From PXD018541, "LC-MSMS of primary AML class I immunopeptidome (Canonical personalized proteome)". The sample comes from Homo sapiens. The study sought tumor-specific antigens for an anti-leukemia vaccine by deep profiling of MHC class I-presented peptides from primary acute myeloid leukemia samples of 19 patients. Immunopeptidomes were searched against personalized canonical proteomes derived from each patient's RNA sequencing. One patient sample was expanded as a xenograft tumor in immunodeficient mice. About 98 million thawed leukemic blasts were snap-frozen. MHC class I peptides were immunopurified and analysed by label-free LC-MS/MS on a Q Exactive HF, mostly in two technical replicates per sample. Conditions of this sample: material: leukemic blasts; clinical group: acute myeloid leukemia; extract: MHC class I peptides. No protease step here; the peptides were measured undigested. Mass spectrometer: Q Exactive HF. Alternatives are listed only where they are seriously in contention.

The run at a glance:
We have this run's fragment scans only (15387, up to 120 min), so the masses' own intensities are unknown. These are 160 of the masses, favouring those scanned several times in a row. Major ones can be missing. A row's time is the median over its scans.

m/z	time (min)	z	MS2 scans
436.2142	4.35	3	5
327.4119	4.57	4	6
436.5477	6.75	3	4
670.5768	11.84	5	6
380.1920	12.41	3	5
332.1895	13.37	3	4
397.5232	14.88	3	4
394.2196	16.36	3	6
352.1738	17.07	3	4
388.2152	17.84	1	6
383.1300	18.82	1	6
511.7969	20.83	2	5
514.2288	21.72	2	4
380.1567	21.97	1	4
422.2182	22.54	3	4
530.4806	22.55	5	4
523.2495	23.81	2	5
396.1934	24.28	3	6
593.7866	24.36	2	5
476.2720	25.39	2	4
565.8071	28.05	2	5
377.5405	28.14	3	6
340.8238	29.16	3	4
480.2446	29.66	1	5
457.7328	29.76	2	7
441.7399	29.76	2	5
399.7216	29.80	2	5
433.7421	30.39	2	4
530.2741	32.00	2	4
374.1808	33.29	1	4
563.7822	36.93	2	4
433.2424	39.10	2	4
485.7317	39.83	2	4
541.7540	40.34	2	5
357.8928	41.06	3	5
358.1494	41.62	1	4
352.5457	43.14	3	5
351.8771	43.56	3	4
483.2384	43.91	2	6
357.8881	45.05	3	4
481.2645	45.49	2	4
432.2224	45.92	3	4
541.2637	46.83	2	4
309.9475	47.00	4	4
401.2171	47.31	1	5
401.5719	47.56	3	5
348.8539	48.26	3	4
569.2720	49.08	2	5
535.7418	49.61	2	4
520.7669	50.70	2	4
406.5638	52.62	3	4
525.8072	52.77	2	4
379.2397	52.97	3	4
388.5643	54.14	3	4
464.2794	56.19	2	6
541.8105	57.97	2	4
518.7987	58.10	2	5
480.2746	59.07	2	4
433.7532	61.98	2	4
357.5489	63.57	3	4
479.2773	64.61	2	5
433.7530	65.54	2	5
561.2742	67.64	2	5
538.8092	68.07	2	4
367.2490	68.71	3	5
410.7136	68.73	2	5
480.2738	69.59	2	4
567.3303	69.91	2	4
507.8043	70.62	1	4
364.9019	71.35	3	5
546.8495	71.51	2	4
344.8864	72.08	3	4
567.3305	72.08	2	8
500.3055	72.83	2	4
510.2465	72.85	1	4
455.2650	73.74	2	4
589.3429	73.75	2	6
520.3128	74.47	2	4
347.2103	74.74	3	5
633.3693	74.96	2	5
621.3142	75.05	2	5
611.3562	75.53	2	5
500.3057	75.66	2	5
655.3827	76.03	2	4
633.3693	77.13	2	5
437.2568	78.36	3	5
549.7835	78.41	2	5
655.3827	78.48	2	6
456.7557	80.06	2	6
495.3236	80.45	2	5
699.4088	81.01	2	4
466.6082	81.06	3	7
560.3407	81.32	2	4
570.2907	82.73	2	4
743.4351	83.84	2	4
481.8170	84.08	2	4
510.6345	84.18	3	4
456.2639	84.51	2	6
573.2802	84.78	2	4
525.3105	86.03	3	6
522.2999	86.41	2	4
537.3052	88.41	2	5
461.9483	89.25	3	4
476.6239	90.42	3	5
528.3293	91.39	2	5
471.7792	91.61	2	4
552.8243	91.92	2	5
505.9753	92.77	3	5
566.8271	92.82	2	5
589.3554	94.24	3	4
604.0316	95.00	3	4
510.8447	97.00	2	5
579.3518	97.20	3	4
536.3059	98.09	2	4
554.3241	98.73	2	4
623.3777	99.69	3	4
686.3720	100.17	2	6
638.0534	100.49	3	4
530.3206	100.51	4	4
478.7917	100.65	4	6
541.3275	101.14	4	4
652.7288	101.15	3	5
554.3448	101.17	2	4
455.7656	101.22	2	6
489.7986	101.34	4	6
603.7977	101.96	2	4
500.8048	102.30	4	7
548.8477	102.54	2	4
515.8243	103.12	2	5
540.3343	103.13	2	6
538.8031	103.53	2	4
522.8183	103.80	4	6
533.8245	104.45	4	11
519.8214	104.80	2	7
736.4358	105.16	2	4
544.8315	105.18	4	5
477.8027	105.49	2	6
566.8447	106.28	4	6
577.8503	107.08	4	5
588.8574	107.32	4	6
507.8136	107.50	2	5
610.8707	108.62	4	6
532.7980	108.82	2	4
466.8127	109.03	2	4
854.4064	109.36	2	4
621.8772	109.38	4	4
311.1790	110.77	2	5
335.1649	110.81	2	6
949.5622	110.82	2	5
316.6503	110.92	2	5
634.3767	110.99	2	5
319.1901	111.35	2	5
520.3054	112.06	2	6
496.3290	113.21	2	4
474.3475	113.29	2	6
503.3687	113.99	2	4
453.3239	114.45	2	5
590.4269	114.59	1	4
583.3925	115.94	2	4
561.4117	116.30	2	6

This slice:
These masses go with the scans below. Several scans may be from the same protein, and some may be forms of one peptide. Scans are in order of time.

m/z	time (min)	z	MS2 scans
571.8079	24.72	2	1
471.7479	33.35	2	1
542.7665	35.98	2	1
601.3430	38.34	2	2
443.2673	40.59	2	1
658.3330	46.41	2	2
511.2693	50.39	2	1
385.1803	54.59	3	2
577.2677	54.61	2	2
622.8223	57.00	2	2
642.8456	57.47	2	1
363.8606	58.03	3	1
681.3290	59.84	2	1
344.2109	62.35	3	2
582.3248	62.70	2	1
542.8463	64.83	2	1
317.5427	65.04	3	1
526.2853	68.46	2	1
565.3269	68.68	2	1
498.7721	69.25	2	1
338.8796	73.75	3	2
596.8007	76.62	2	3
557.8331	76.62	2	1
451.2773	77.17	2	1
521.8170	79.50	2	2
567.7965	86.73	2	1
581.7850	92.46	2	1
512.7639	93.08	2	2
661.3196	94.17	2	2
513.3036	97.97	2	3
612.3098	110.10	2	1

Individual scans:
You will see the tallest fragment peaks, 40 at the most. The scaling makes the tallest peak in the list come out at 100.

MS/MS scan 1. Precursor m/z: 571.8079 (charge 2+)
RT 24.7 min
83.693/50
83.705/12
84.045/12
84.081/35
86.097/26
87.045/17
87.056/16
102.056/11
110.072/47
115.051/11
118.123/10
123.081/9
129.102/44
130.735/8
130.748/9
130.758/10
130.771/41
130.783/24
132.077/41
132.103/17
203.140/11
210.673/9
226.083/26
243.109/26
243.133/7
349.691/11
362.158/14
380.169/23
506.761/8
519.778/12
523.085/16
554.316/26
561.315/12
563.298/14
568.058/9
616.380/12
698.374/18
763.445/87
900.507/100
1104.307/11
Marked peaks:
imm(E-H2O)	84.045
imm(K-NH3)	84.081
imm(L/I)	86.097
a1	87.056
imm(E)	102.056
imm(H)	110.072
y1	132.103
y2	203.140
b2-NH3	226.083
b2	243.109
b3-H2O	362.158
b3	380.169
FREK internal	561.315
precursor-NH3^2	563.298
y5	616.380
y6	763.445
y7	900.507
Proposed peptides:
1. NQHFREKAL | 99%
Protein: Rho family-interacting cell polarization regulator 2 (RIPOR2, Q9Y4F9)

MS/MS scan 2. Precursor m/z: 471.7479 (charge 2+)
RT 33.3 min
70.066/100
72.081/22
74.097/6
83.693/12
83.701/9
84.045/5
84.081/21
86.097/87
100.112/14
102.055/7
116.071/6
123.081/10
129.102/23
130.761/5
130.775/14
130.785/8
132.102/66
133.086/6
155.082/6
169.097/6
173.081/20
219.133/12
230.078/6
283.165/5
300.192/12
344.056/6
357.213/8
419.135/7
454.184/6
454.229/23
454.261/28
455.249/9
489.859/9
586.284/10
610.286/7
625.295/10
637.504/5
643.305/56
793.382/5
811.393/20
Marked peaks:
imm(P)	70.066
imm(E-H2O)	84.045
imm(K-NH3)	84.081
imm(L/I)	86.097
imm(E)	102.055
y1	132.102
GP internal	155.082
PA internal	169.097
y3	300.192
y4	357.213
b6	586.284
b7-H2O	625.295
b7	643.305
b9-H2O	793.382
b9	811.393
Proposed peptides:
1. KEAAGEGPAL | 90%
Protein: DNA repair nuclease/redox regulator APEX1 (APEX1, P27695)

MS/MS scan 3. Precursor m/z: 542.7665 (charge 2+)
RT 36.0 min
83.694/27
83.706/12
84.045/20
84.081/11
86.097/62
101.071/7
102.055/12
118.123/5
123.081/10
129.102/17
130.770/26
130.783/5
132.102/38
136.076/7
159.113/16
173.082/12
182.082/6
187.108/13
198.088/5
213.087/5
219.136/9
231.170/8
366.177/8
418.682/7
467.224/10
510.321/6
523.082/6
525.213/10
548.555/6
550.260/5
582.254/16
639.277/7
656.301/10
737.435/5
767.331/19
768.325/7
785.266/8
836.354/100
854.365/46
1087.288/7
Marked peaks:
imm(E-H2O)	84.045
imm(L/I)	86.097
imm(Q)	101.071
imm(E)	102.055
y1	132.102
SV-CO internal	159.113
SV internal	187.108
y2	231.170
b3	366.177
b8-H2O^2	418.682
b4	467.224
b5	582.254
b6	639.277
b7	767.331
b8-H2O	836.354
b8	854.365
Proposed peptides:
1. VEHTDGQSVL | 99%
Protein: Sorting nexin-4 (SNX4, O95219)

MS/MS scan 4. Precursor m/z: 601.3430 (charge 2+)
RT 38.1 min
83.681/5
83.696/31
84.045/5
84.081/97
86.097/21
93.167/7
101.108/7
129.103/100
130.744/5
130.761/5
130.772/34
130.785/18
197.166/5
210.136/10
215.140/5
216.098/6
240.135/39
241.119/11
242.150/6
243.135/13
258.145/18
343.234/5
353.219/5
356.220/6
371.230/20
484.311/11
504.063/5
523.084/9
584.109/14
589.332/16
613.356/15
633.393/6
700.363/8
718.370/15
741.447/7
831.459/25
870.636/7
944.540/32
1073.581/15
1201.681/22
Marked peaks:
imm(E-H2O)	84.045
imm(K-NH3)	84.081
imm(L/I)	86.097
a1	101.108
SQ internal	216.098
b2-H2O	240.135
b2-NH3	241.119
y2-H2O	242.150
y2-NH3	243.135
b2	258.145
a3	343.234
b3-H2O	353.219
ELI internal	356.220
b3	371.230
b4	484.311
y5	589.332
b5	613.356
y6-H2O	700.363
y6	718.370
b6	741.447
y7	831.459
y8	944.540
y9	1073.581
precursor	1201.681
Proposed peptides:
1. KELIEKNSQL | 99%
Protein: TSC22 domain family protein 1 (TSC22D1, Q15714)

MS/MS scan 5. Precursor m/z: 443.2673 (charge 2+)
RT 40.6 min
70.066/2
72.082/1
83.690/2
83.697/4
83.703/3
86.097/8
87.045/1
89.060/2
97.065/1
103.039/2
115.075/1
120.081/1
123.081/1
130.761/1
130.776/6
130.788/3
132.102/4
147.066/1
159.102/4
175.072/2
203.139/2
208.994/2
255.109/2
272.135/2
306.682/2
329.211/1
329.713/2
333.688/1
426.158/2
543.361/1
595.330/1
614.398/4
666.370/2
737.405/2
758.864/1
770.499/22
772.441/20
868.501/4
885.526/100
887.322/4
Marked peaks:
imm(L/I)	86.097
y1	132.102
y2	203.139
b2-NH3	255.109
b2	272.135
b5^2	306.682
b6-NH3^2	333.688
y5	543.361
b5-NH3	595.330
y6	614.398
b6-NH3	666.370
b7-NH3	737.405
y7	770.499
precursor	885.526
Proposed peptides:
1. DRALRAAL | 95%
Protein: Protein mono-ADP-ribosyltransferase PARP10 (PARP10, Q53GL7)

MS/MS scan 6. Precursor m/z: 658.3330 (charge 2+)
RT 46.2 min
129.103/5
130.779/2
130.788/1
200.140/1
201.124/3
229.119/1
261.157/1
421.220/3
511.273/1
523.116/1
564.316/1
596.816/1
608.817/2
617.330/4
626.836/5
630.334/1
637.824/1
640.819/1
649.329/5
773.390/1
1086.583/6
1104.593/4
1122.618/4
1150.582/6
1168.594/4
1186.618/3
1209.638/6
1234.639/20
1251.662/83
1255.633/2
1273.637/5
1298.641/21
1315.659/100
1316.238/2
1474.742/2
Marked peaks:
a3	421.220
b7^2	511.273
y4	564.316
precursor-H2O^2	649.329
b8-CH4SO	1086.583
y8-CH4SO	1122.618
b8	1150.582
y8-H2O	1168.594
y8	1186.618
precursor	1315.659
Proposed peptides:
1. ERYM(ox)RRLEF | 90%
Protein: Rho family-interacting cell polarization regulator 2 (RIPOR2, Q9Y4F9)

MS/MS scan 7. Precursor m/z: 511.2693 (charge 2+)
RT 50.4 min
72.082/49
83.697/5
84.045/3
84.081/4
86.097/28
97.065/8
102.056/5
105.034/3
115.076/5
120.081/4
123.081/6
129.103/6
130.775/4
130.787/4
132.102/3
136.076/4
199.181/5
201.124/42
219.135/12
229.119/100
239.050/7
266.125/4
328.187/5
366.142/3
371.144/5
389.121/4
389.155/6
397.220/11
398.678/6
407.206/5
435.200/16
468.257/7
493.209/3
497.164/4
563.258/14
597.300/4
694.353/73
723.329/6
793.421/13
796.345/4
Marked peaks:
imm(V)	72.082
imm(E-H2O)	84.045
imm(L/I)	86.097
imm(E)	102.056
y1	132.102
a2	201.124
b2	229.119
HQ internal	266.125
b3	328.187
y3	397.220
PEAH internal	435.200
y4	468.257
PEAHQ internal	563.258
y5	597.300
y6	694.353
y7	793.421
Proposed peptides:
1. VEVPEAHQL | 99%
Protein: Lysine-specific demethylase 5D (KDM5D, Q9BY66)

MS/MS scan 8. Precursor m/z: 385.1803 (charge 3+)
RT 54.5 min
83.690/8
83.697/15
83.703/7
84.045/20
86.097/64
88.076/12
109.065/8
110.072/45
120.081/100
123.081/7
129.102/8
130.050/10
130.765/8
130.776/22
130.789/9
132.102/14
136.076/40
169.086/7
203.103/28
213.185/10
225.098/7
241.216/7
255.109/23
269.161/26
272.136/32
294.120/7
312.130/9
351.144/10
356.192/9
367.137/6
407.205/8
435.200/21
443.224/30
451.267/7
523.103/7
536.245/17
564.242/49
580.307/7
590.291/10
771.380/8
Marked peaks:
imm(E-H2O)	84.045
imm(L/I)	86.097
imm(H)	110.072
imm(F)	120.081
y1	132.102
imm(Y)	136.076
SH internal	225.098
b2-NH3	255.109
y2	269.161
b2	272.136
SSH-H2O internal	294.120
SSH internal	312.130
y3	356.192
a3	407.205
b3	435.200
y4	443.224
a4	536.245
b4	564.242
y5	590.291
Proposed peptides:
1. DRYEFSSHI | 99%
Protein: DNA-binding protein Ikaros (IKZF1, Q13422) (or a close relative)

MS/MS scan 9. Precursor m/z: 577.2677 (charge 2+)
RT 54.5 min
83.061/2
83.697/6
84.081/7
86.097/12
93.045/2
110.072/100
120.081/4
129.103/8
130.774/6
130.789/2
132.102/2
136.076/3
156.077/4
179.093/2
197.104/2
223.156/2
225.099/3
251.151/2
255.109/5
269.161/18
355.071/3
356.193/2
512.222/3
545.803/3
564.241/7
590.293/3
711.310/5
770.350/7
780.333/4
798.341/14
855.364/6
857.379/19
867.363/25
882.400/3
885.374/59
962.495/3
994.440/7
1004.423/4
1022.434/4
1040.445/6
Same neutral mass as scan 8, at another charge and at about the same time. Recurring here: scan 8's b4, y1, y2, y3 and y5.
Marked peaks:
imm(L/I)	86.097
imm(H)	110.072
imm(F)	120.081
y1	132.102
imm(Y)	136.076
SH-CO internal	197.104
SH internal	225.099
y2-H2O	251.151
b2-NH3	255.109
y2	269.161
y3	356.193
b4	564.241
y5	590.293
b5	711.310
a6	770.350
b6-H2O	780.333
b6	798.341
a7	857.379
b7-H2O	867.363
y7	882.400
b7	885.374
a8	994.440
b8-H2O	1004.423
b8	1022.434
Proposed peptides:
1. DRYEFSSHI | 99%
Protein: DNA-binding protein Ikaros (IKZF1, Q13422) (or a close relative)

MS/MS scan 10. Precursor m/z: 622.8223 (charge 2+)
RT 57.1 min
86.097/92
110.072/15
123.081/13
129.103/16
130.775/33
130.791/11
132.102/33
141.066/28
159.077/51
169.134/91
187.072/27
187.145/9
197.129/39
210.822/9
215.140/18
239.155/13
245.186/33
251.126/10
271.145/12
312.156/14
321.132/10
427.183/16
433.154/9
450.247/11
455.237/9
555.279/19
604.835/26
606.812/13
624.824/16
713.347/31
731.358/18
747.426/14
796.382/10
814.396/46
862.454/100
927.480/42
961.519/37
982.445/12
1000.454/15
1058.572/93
Marked peaks:
imm(L/I)	86.097
y1	132.102
a2	159.077
PV-CO internal	169.134
b2	187.072
TL-CO internal	187.145
PV internal	197.129
TL internal	215.140
y2	245.186
PVD internal	312.156
PVDD internal	427.183
PVDDK internal	555.279
y7	747.426
y8	862.454
y9	961.519
b10-H2O	982.445
b10	1000.454
y10	1058.572
Proposed peptides:
1. GEPVDDKSATLL | 99%
Protein: Dynamin-1-like protein (DNM1L, O00429)

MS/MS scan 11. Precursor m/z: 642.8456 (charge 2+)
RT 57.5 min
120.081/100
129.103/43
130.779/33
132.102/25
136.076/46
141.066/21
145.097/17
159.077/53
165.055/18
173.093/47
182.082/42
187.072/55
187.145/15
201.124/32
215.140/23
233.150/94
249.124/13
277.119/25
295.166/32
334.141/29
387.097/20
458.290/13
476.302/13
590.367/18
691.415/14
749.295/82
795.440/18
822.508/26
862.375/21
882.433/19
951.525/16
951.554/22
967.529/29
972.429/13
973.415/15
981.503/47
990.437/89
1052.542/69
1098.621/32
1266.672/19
Marked peaks:
imm(F)	120.081
y1	132.102
imm(Y)	136.076
AT-CO internal	145.097
a2	159.077
AT internal	173.093
b2	187.072
y2-H2O	215.140
y2	233.150
EF-CO internal	249.124
EF internal	277.119
b3	334.141
y7	822.508
b7	882.433
y8	951.554
b8	981.503
b9	1052.542
y9	1098.621
Proposed peptides:
1. GEFEKKYVATL | 99%
Protein: GTP-binding nuclear protein Ran (RAN, P62826)

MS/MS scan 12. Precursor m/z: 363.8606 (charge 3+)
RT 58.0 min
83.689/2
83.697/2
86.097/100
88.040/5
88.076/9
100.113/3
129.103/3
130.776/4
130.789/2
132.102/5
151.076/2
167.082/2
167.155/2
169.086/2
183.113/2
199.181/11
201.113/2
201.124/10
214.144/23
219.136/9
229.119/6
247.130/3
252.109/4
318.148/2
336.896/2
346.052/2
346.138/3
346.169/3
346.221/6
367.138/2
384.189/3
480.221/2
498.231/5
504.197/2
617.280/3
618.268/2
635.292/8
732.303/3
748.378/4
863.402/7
Marked peaks:
imm(L/I)	86.097
imm(D)	88.040
y1	132.102
a2	199.181
y2-H2O	229.119
y2	247.130
HN internal	252.109
y5^2	318.148
NHD internal	367.138
y3	384.189
y4-H2O	480.221
y4	498.231
HNHD internal	504.197
y5-H2O	617.280
y5-NH3	618.268
y5	635.292
y6	748.378
y7	863.402
Proposed peptides:
1. LIDLHNHDL | 99%
Protein: Polypyrimidine tract-binding protein 1 (PTBP1, P26599)

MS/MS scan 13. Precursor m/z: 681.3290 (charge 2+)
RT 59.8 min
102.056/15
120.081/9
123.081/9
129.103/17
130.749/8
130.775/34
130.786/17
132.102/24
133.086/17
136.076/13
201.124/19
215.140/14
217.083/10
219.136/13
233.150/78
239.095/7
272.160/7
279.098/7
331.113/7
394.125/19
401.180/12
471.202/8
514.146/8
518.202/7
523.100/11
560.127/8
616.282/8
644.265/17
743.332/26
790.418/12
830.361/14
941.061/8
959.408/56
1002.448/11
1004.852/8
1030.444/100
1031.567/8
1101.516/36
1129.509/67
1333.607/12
Marked peaks:
imm(E)	102.056
y1	132.102
VT internal	201.124
y2-H2O	215.140
SE internal	217.083
y2	233.150
AVT internal	272.160
b3	401.180
b8-H2O^2	471.202
b5	644.265
b6	743.332
b7	830.361
b8	959.408
a9	1002.448
b9	1030.444
a10	1101.516
b10	1129.509
Proposed peptides:
1. REDNEVSEAVTL | 99%
Protein: Rho family-interacting cell polarization regulator 2 (RIPOR2, Q9Y4F9)

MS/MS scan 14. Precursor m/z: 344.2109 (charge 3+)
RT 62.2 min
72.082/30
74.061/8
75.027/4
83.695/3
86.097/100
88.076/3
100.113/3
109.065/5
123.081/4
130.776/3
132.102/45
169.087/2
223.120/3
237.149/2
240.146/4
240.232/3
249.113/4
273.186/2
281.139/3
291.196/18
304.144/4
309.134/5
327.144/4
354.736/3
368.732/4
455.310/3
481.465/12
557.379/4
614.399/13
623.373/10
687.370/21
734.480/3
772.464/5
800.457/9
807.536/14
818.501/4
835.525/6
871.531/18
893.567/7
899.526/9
Marked peaks:
imm(V)	72.082
imm(L/I)	86.097
y1	132.102
b2-CH4SO	240.146
b2	304.144
y5	557.379
y6	614.399
b6-CH4SO	623.373
b6	687.370
a7	772.464
b7	800.457
b8-CH4SO	835.525
a8	871.531
b8	899.526
Proposed peptides:
1. M(ox)RLGGRLVL | 99%
Protein: Adenosine deaminase 2 (ADA2, Q9NZK5)

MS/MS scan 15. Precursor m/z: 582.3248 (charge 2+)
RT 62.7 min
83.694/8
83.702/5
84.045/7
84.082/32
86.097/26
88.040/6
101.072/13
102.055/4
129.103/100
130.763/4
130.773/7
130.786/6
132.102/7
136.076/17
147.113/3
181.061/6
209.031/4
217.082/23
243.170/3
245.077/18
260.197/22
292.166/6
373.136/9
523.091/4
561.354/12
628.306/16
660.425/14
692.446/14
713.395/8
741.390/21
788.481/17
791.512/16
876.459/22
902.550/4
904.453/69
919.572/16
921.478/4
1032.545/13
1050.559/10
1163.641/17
Marked peaks:
imm(E-H2O)	84.045
imm(K-NH3)	84.082
imm(L/I)	86.097
a1	88.040
imm(Q)	101.072
imm(E)	102.055
y1	132.102
imm(Y)	136.076
a2	217.082
y2-NH3	243.170
b2	245.077
y2	260.197
YK internal	292.166
b3	373.136
RLYK internal	561.354
b5	628.306
y5	692.446
a6	713.395
b6	741.390
y6	791.512
a7	876.459
y7-NH3	902.550
b7	904.453
y7	919.572
b8	1032.545
precursor	1163.641
Proposed peptides:
1. DEQVRLYKL | 99%
Protein: Lamin-B2 (LMNB2, Q03252)

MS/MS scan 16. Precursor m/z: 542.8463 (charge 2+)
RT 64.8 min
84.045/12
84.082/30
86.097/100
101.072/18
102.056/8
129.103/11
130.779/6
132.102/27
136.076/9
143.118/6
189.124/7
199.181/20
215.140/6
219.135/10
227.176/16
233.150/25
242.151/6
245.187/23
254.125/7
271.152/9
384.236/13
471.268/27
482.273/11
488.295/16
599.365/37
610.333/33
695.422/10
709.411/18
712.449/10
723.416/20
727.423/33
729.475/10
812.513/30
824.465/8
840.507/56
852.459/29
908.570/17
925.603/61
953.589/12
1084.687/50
Marked peaks:
imm(Q-NH3)	84.045
imm(K-NH3)	84.082
imm(L/I)	86.097
imm(Q)	101.072
y1	132.102
y2-H2O	227.176
QL internal	242.151
y2	245.187
b2-NH3	254.125
b2	271.152
b3	384.236
b4	471.268
b5	599.365
b6-H2O	709.411
b6	727.423
a7	812.513
b7	840.507
a8	925.603
b8	953.589
precursor	1084.687
Proposed peptides:
1. NRLSKQLLL | 99%
Protein: Multiple C2 and transmembrane domain-containing protein 1 (MCTP1, Q6DN14)

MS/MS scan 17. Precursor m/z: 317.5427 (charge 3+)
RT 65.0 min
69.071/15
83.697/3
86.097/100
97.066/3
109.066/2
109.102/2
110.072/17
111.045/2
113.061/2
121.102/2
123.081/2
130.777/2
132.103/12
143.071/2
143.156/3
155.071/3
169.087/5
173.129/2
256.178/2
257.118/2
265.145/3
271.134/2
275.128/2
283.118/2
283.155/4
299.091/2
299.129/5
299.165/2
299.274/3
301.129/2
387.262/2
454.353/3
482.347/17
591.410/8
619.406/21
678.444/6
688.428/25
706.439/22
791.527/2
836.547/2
Marked peaks:
imm(L/I)	86.097
imm(H)	110.072
y1	132.103
b2	256.178
a4	454.353
b4	482.347
a5	591.410
b5	619.406
a6	678.444
b6-H2O	688.428
b6	706.439
Proposed peptides:
1. VRIIHSLI | 98%
Protein: Sterile alpha motif domain-containing protein 9 (SAMD9, Q5K651)

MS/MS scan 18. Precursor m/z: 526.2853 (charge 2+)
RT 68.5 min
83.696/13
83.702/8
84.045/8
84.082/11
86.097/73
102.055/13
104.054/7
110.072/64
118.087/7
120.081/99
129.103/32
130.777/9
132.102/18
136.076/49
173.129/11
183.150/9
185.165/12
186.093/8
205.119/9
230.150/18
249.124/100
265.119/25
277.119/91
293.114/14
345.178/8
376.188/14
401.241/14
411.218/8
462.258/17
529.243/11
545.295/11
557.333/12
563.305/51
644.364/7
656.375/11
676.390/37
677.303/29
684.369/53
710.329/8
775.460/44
Marked peaks:
imm(E-H2O)	84.045
imm(K-NH3)	84.082
imm(L/I)	86.097
imm(E)	102.055
imm(F)	120.081
y1	132.102
TK internal	230.150
a2	249.124
b2	277.119
TKD internal	345.178
b3	376.188
y4	462.258
y5-H2O	545.295
y5	563.305
y6	676.390
y7	775.460
Proposed peptides:
1. FEVITKDSL | 95%
Protein: Endoplasmic reticulum aminopeptidase 2 (ERAP2, Q6P179)

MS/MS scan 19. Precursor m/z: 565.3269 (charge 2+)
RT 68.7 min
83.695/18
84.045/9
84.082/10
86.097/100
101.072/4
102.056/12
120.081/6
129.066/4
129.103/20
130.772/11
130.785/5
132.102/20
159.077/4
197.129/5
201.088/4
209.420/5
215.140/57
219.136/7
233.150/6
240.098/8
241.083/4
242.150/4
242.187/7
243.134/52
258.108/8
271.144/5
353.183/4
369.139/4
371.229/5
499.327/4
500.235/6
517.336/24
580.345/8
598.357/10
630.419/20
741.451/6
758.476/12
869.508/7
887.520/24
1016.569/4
Marked peaks:
imm(E-H2O)	84.045
imm(K-NH3)	84.082
imm(L/I)	86.097
imm(Q)	101.072
imm(E)	102.056
y1	132.102
GT internal	159.077
a2	215.140
y2	233.150
EQ-H2O internal	240.098
QL internal	242.150
LK internal	242.187
b2	243.134
EQ internal	258.108
y4-H2O	371.229
y5-H2O	499.327
b4	500.235
y5	517.336
y6	630.419
y7-NH3	741.451
y7	758.476
y8-H2O	869.508
y8	887.520
y9	1016.569
Proposed peptides:
1. LEEQLKVGTL | 99%
Protein: Ubiquitin-like modifier-activating enzyme 7 (UBA7, P41226)

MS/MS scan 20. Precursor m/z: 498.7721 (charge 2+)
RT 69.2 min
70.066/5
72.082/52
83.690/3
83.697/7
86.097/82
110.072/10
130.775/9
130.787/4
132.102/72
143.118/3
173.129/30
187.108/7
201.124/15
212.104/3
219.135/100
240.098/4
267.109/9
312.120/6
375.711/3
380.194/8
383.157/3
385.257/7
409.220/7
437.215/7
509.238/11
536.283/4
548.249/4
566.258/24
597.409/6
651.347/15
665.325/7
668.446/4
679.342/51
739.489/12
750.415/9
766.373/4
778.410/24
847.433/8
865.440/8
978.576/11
Marked peaks:
imm(V)	72.082
imm(L/I)	86.097
imm(H)	110.072
y1	132.102
VS internal	187.108
y2-H2O	201.124
y2	219.135
EH internal	267.109
b3	380.194
HEGL internal	437.215
b4	509.238
b5-H2O	548.249
b5	566.258
a6	651.347
b6	679.342
a7	750.415
b7	778.410
b8-H2O	847.433
b8	865.440
Proposed peptides:
1. LEHEGLVSL | 99%
Protein: Protein mono-ADP-ribosyltransferase PARP10 (PARP10, Q53GL7)

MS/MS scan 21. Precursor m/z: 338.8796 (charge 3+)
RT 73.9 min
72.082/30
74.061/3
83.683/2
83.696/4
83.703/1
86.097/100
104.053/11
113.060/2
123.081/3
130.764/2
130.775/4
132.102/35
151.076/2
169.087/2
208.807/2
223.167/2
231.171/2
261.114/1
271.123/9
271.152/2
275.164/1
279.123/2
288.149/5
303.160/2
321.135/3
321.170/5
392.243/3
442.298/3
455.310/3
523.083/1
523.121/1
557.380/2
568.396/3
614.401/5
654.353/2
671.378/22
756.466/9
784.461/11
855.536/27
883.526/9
Compared with scan 14, this peptide measures about 15.99 Da lighter. Shared peaks include scan 14's y1, y5 and y6. Moved by the same mass: that scan's b2 to 288.149, b6 to 671.378, b7 to 784.461, b8 to 883.526.
Marked peaks:
imm(V)	72.082
imm(L/I)	86.097
imm(M)	104.053
y1	132.102
y2	231.171
b2-NH3	271.123
GGR internal	271.152
b2	288.149
y8^2	442.298
y5	557.380
y6	614.401
b6-NH3	654.353
b6	671.378
a7	756.466
b7	784.461
a8	855.536
b8	883.526
Proposed peptides:
1. MRLGGRLVL | 99%
Protein: Adenosine deaminase 2 (ADA2, Q9NZK5)

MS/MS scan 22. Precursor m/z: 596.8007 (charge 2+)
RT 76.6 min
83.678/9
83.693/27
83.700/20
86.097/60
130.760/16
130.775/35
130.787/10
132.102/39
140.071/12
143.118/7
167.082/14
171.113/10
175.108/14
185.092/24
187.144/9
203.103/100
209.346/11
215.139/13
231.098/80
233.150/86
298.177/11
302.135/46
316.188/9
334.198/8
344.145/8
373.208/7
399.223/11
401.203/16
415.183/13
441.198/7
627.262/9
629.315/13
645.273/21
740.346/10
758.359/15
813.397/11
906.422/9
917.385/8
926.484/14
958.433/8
Marked peaks:
imm(L/I)	86.097
y1	132.102
AV-CO internal	143.118
AV internal	171.113
a2	203.103
y2-H2O	215.139
b2	231.098
y2	233.150
b3	302.135
y3-H2O	316.188
y3	334.198
VED internal	344.145
a4	373.208
b4	401.203
AVED internal	415.183
b6-H2O	627.262
b6	645.273
b7-H2O	740.346
b7	758.359
Proposed peptides:
1. TEAVEDLTTTL | 99%
Protein: Talin-1 (TLN1, Q9Y490)

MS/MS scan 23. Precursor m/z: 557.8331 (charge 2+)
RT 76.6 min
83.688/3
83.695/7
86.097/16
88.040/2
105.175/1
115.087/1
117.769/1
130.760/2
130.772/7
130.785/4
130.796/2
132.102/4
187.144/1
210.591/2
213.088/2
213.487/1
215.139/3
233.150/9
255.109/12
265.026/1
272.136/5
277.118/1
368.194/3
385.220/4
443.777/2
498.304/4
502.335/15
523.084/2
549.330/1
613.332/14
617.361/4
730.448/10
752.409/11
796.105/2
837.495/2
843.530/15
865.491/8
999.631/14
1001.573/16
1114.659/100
Marked peaks:
imm(L/I)	86.097
a1	88.040
y1	132.102
y2-H2O	215.139
y2	233.150
b2-NH3	255.109
b2	272.136
b3-NH3	368.194
b3	385.220
b4	498.304
y4	502.335
b5	613.332
y5	617.361
y6	730.448
b6-NH3	752.409
y7	843.530
b7-NH3	865.491
y8	999.631
precursor	1114.659
Proposed peptides:
1. DRLIDRITL | 99%
Protein: Nesprin-1 (SYNE1, Q8NF91)

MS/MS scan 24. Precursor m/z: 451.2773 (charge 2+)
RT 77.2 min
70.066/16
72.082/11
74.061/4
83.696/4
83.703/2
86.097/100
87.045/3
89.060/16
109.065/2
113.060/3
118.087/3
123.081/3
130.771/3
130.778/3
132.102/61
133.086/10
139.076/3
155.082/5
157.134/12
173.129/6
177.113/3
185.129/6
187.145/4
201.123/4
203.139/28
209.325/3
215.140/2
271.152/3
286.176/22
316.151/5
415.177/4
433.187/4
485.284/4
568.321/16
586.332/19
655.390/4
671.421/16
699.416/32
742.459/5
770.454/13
Marked peaks:
imm(T)	74.061
imm(L/I)	86.097
y1	132.102
y2-H2O	185.129
TL-CO internal	187.145
y2	203.139
TL internal	215.140
b2	271.152
TLA internal	286.176
b4	485.284
b5-H2O	568.321
b5	586.332
a6	671.421
b6	699.416
a7	742.459
b7	770.454
Proposed peptides:
1. NRTLTLAL | 40%
2. NRTITIAL | 40%
3. RSLQTLAL | 5%
Protein: Plastin-2 (LCP1, P13796) (or a close relative)

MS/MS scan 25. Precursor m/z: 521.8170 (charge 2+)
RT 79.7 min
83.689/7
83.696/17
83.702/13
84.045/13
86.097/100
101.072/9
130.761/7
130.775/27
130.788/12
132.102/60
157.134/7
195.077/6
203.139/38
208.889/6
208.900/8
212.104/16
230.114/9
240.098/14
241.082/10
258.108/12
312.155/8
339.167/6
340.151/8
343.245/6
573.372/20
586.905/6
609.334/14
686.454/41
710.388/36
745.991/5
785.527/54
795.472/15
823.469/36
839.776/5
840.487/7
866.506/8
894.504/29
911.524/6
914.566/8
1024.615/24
Marked peaks:
imm(E-H2O)	84.045
imm(L/I)	86.097
a1	101.072
y1	132.102
y2	203.139
a2	230.114
b2-H2O	240.098
b2-NH3	241.082
b2	258.108
b3-H2O	339.167
b3-NH3	340.151
y5	573.372
b5-NH3	609.334
y6	686.454
b6-NH3	710.388
y7	785.527
b7-NH3	823.469
b7	840.487
b8-NH3	894.504
b8	911.524
y8	914.566
Proposed peptides:
1. QEVLRTLAL | 99%
Protein: Rho family-interacting cell polarization regulator 2 (RIPOR2, Q9Y4F9)

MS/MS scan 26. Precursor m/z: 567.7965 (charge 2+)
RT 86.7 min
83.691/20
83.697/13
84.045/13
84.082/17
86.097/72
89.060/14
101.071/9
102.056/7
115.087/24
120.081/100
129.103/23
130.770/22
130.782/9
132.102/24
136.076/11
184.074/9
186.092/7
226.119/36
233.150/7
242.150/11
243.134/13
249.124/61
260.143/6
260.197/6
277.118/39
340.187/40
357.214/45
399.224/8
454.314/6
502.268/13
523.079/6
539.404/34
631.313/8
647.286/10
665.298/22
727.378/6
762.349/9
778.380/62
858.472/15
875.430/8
Marked peaks:
imm(E-H2O)	84.045
imm(K-NH3)	84.082
imm(L/I)	86.097
imm(Q)	101.071
imm(E)	102.056
imm(F)	120.081
y1	132.102
PQ internal	226.119
y2-H2O	242.150
y2-NH3	243.134
a2	249.124
MK internal	260.143
b2	277.118
y3-NH3	340.187
y3	357.214
MKEL internal	502.268
b5-H2O	647.286
b5	665.298
b6	778.380
y7	858.472
b7	875.430
Proposed peptides:
1. FEMKELPQL | 99%
Protein: E3 ubiquitin-protein ligase UBR4 (UBR4, Q5T4S7)

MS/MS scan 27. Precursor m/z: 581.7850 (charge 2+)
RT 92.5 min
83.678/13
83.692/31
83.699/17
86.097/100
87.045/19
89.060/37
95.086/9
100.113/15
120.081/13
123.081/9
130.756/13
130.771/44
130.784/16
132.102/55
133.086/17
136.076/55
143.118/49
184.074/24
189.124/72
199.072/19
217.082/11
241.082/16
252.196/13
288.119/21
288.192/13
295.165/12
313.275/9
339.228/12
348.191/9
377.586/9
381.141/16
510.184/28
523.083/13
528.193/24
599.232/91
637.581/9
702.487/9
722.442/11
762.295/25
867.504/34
Marked peaks:
imm(L/I)	86.097
y1	132.102
imm(Y)	136.076
y2	189.124
SE-H2O internal	199.072
SE internal	217.082
b2	241.082
EAS internal	288.119
y3	288.192
AYL internal	348.191
b4-H2O	381.141
b5-H2O	510.184
b5	528.193
b6	599.232
b7	762.295
Proposed peptides:
1. (pyro)-QEASEAYLVGL | 99%
Protein: Histone H3.2 (H3C15, Q71DI3) (or a close relative)

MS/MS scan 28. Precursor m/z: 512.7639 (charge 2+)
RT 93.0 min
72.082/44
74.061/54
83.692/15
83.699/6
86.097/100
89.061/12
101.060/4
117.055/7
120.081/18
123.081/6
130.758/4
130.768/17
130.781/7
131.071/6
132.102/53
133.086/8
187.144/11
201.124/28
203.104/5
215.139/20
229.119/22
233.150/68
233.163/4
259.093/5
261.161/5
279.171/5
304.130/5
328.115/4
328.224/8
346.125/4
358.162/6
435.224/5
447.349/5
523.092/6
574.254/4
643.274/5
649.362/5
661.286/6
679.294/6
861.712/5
Marked peaks:
imm(V)	72.082
imm(T)	74.061
imm(L/I)	86.097
imm(F)	120.081
y1	132.102
a2	201.124
y2-H2O	215.139
b2	229.119
y2	233.150
FL-CO internal	233.163
EE internal	259.093
FL internal	261.161
EES-H2O internal	328.115
y3-H2O	328.224
EES internal	346.125
b3	358.162
SSFL internal	435.224
y6-H2O	649.362
b6-H2O	661.286
b6	679.294
Proposed peptides:
1. VEESSFLTL | 99%
Protein: Nck-associated protein 1-like (NCKAP1L, P55160)

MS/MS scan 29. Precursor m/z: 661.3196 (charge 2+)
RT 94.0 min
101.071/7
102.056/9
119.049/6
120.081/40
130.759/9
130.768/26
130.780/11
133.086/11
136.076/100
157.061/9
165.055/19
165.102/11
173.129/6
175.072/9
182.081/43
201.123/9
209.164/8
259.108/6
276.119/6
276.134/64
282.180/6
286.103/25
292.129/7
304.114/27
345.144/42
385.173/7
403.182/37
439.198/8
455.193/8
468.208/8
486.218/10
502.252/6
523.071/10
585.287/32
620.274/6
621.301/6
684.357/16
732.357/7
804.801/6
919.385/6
Marked peaks:
imm(Q)	101.071
imm(E)	102.056
imm(F)	120.081
imm(Y)	136.076
b2-H2O	157.061
VT-CO internal	173.129
b2	175.072
y1	182.081
VT internal	201.123
a3	276.119
FQ internal	276.134
b3-H2O	286.103
QY internal	292.129
b3	304.114
y2	345.144
b4-H2O	385.173
b4	403.182
FQY internal	439.198
y3-H2O	455.193
b5	502.252
b6-H2O	585.287
y4	620.274
b7-H2O	684.357
Proposed peptides:
1. SSEVVTVFQYY | 99%
Protein: Rho family-interacting cell polarization regulator 2 (RIPOR2, Q9Y4F9)

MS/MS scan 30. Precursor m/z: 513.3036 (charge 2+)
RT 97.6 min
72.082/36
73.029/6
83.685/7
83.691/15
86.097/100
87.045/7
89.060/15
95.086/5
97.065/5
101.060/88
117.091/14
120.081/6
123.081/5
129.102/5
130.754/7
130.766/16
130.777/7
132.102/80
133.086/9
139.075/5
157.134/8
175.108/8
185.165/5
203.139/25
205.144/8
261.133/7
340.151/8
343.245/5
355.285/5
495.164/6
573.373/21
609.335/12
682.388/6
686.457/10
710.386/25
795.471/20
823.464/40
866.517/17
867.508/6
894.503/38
Relative to scan 25, this peptide measures about 17.03 Da lighter. Shared peaks include that scan's y1, y2, y5 and y6. Shifted by that mass: that scan's b7 to 823.464, b8 to 894.503.
Marked peaks:
imm(V)	72.082
imm(L/I)	86.097
y1	132.102
y2	203.139
b3	340.151
y5	573.373
b5	609.335
a6	682.388
y6	686.457
b6	710.386
a7	795.471
b7	823.464
a8	866.517
b8	894.503
Proposed peptides:
1. (pyro)-QEVLRTLAL | 99%
Protein: Rho family-interacting cell polarization regulator 2 (RIPOR2, Q9Y4F9)

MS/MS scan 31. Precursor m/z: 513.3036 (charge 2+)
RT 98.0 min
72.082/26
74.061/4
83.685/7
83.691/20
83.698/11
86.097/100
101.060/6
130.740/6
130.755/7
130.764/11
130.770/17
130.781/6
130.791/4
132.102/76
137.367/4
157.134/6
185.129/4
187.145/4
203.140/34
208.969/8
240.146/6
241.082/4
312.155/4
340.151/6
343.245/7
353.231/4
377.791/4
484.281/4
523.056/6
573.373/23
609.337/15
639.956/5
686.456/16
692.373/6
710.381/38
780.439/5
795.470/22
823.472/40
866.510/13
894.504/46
The same precursor as scan 30 and at about the same time. Shared peaks include scan 30's b5, b6, b7, b8, y1, y2, y5 and y6.
Marked peaks:
imm(V)	72.082
imm(T)	74.061
imm(L/I)	86.097
y1	132.102
y2-H2O	185.129
y2	203.140
b2	241.082
a3	312.155
b3	340.151
y5	573.373
b5	609.337
y6	686.456
b6-H2O	692.373
b6	710.381
a7	795.470
b7	823.472
a8	866.510
b8	894.504
Proposed peptides:
1. (pyro)-QEVLRTLAL | 99%
Protein: Rho family-interacting cell polarization regulator 2 (RIPOR2, Q9Y4F9)

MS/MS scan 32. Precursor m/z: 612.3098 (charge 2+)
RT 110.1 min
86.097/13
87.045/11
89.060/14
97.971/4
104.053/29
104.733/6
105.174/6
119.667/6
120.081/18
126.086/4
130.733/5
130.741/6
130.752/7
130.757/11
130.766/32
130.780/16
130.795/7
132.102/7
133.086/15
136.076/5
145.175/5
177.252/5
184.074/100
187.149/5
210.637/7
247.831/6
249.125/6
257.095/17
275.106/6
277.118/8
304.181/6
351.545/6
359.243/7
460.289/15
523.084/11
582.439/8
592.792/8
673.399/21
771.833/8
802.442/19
Marked peaks:
imm(L/I)	86.097
imm(M)	104.053
imm(F)	120.081
y1	132.102
b2-H2O	257.095
b2	275.106
y3	359.243
y4	460.289
y6	673.399
y7	802.442
Proposed peptides:
1. (ac)-TMFENVTRAL | 99%
Protein: Gasdermin-A (GSDMA, Q96QA5)

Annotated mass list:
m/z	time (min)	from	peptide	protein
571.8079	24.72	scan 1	NQHFREKAL	RIPOR2
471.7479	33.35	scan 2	KEAAGEGPAL	APEX1
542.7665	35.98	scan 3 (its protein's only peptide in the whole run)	VEHTDGQSVL	SNX4 (rests on one peptide)
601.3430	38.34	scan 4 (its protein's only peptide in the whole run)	KELIEKNSQL	TSC22D1 (rests on one peptide)
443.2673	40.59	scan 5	DRALRAAL	PARP10
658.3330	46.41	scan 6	ERYM(ox)RRLEF	RIPOR2
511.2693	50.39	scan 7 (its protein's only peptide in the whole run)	VEVPEAHQL	KDM5D (rests on one peptide)
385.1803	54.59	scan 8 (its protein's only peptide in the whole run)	DRYEFSSHI	IKZF1 (or a close relative) (rests on one peptide)
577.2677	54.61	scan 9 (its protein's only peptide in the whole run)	DRYEFSSHI	IKZF1 (or a close relative) (rests on one peptide)
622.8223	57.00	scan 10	GEPVDDKSATLL	DNM1L
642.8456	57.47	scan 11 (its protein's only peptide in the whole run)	GEFEKKYVATL	RAN (rests on one peptide)
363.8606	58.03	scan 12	LIDLHNHDL	PTBP1
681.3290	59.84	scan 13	REDNEVSEAVTL	RIPOR2
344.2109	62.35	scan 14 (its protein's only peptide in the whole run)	M(ox)RLGGRLVL	ADA2 (rests on one peptide)
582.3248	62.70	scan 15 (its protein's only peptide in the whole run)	DEQVRLYKL	LMNB2 (rests on one peptide)
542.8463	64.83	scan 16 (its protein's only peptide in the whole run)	NRLSKQLLL	MCTP1 (rests on one peptide)
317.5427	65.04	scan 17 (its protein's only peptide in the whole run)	VRIIHSLI	SAMD9 (rests on one peptide)
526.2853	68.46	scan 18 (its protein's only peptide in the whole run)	FEVITKDSL	ERAP2 (rests on one peptide)
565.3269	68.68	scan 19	LEEQLKVGTL	UBA7
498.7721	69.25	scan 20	LEHEGLVSL	PARP10
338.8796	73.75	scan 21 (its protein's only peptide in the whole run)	MRLGGRLVL	ADA2 (rests on one peptide)
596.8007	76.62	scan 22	TEAVEDLTTTL	TLN1
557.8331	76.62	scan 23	DRLIDRITL	SYNE1
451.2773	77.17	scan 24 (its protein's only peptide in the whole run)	NRTLTLAL (I or L uncertain)	LCP1 (or a close relative) (rests on one peptide)
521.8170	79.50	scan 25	QEVLRTLAL	RIPOR2
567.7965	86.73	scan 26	FEMKELPQL	UBR4
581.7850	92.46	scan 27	(pyro)-QEASEAYLVGL	H3C15 (or a close relative)
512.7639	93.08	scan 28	VEESSFLTL	NCKAP1L
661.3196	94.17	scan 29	SSEVVTVFQYY	RIPOR2
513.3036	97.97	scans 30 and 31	(pyro)-QEVLRTLAL	RIPOR2
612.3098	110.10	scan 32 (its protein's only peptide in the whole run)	(ac)-TMFENVTRAL	GSDMA (rests on one peptide)

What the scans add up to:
- Scans 1, 6, 13, 25, 29, 30 and 31: 5 peptides of Rho family-interacting cell polarization regulator 2 (RIPOR2, Q9Y4F9). These scans cover residues 126-134, 878-888, 940-948, 952-963 and 971-979 of its 1068 residues.
- Scans 5 and 20: 2 peptides of Protein mono-ADP-ribosyltransferase PARP10 (PARP10, Q53GL7). These scans cover residues 357-365 and 723-730 of its 1025 residues.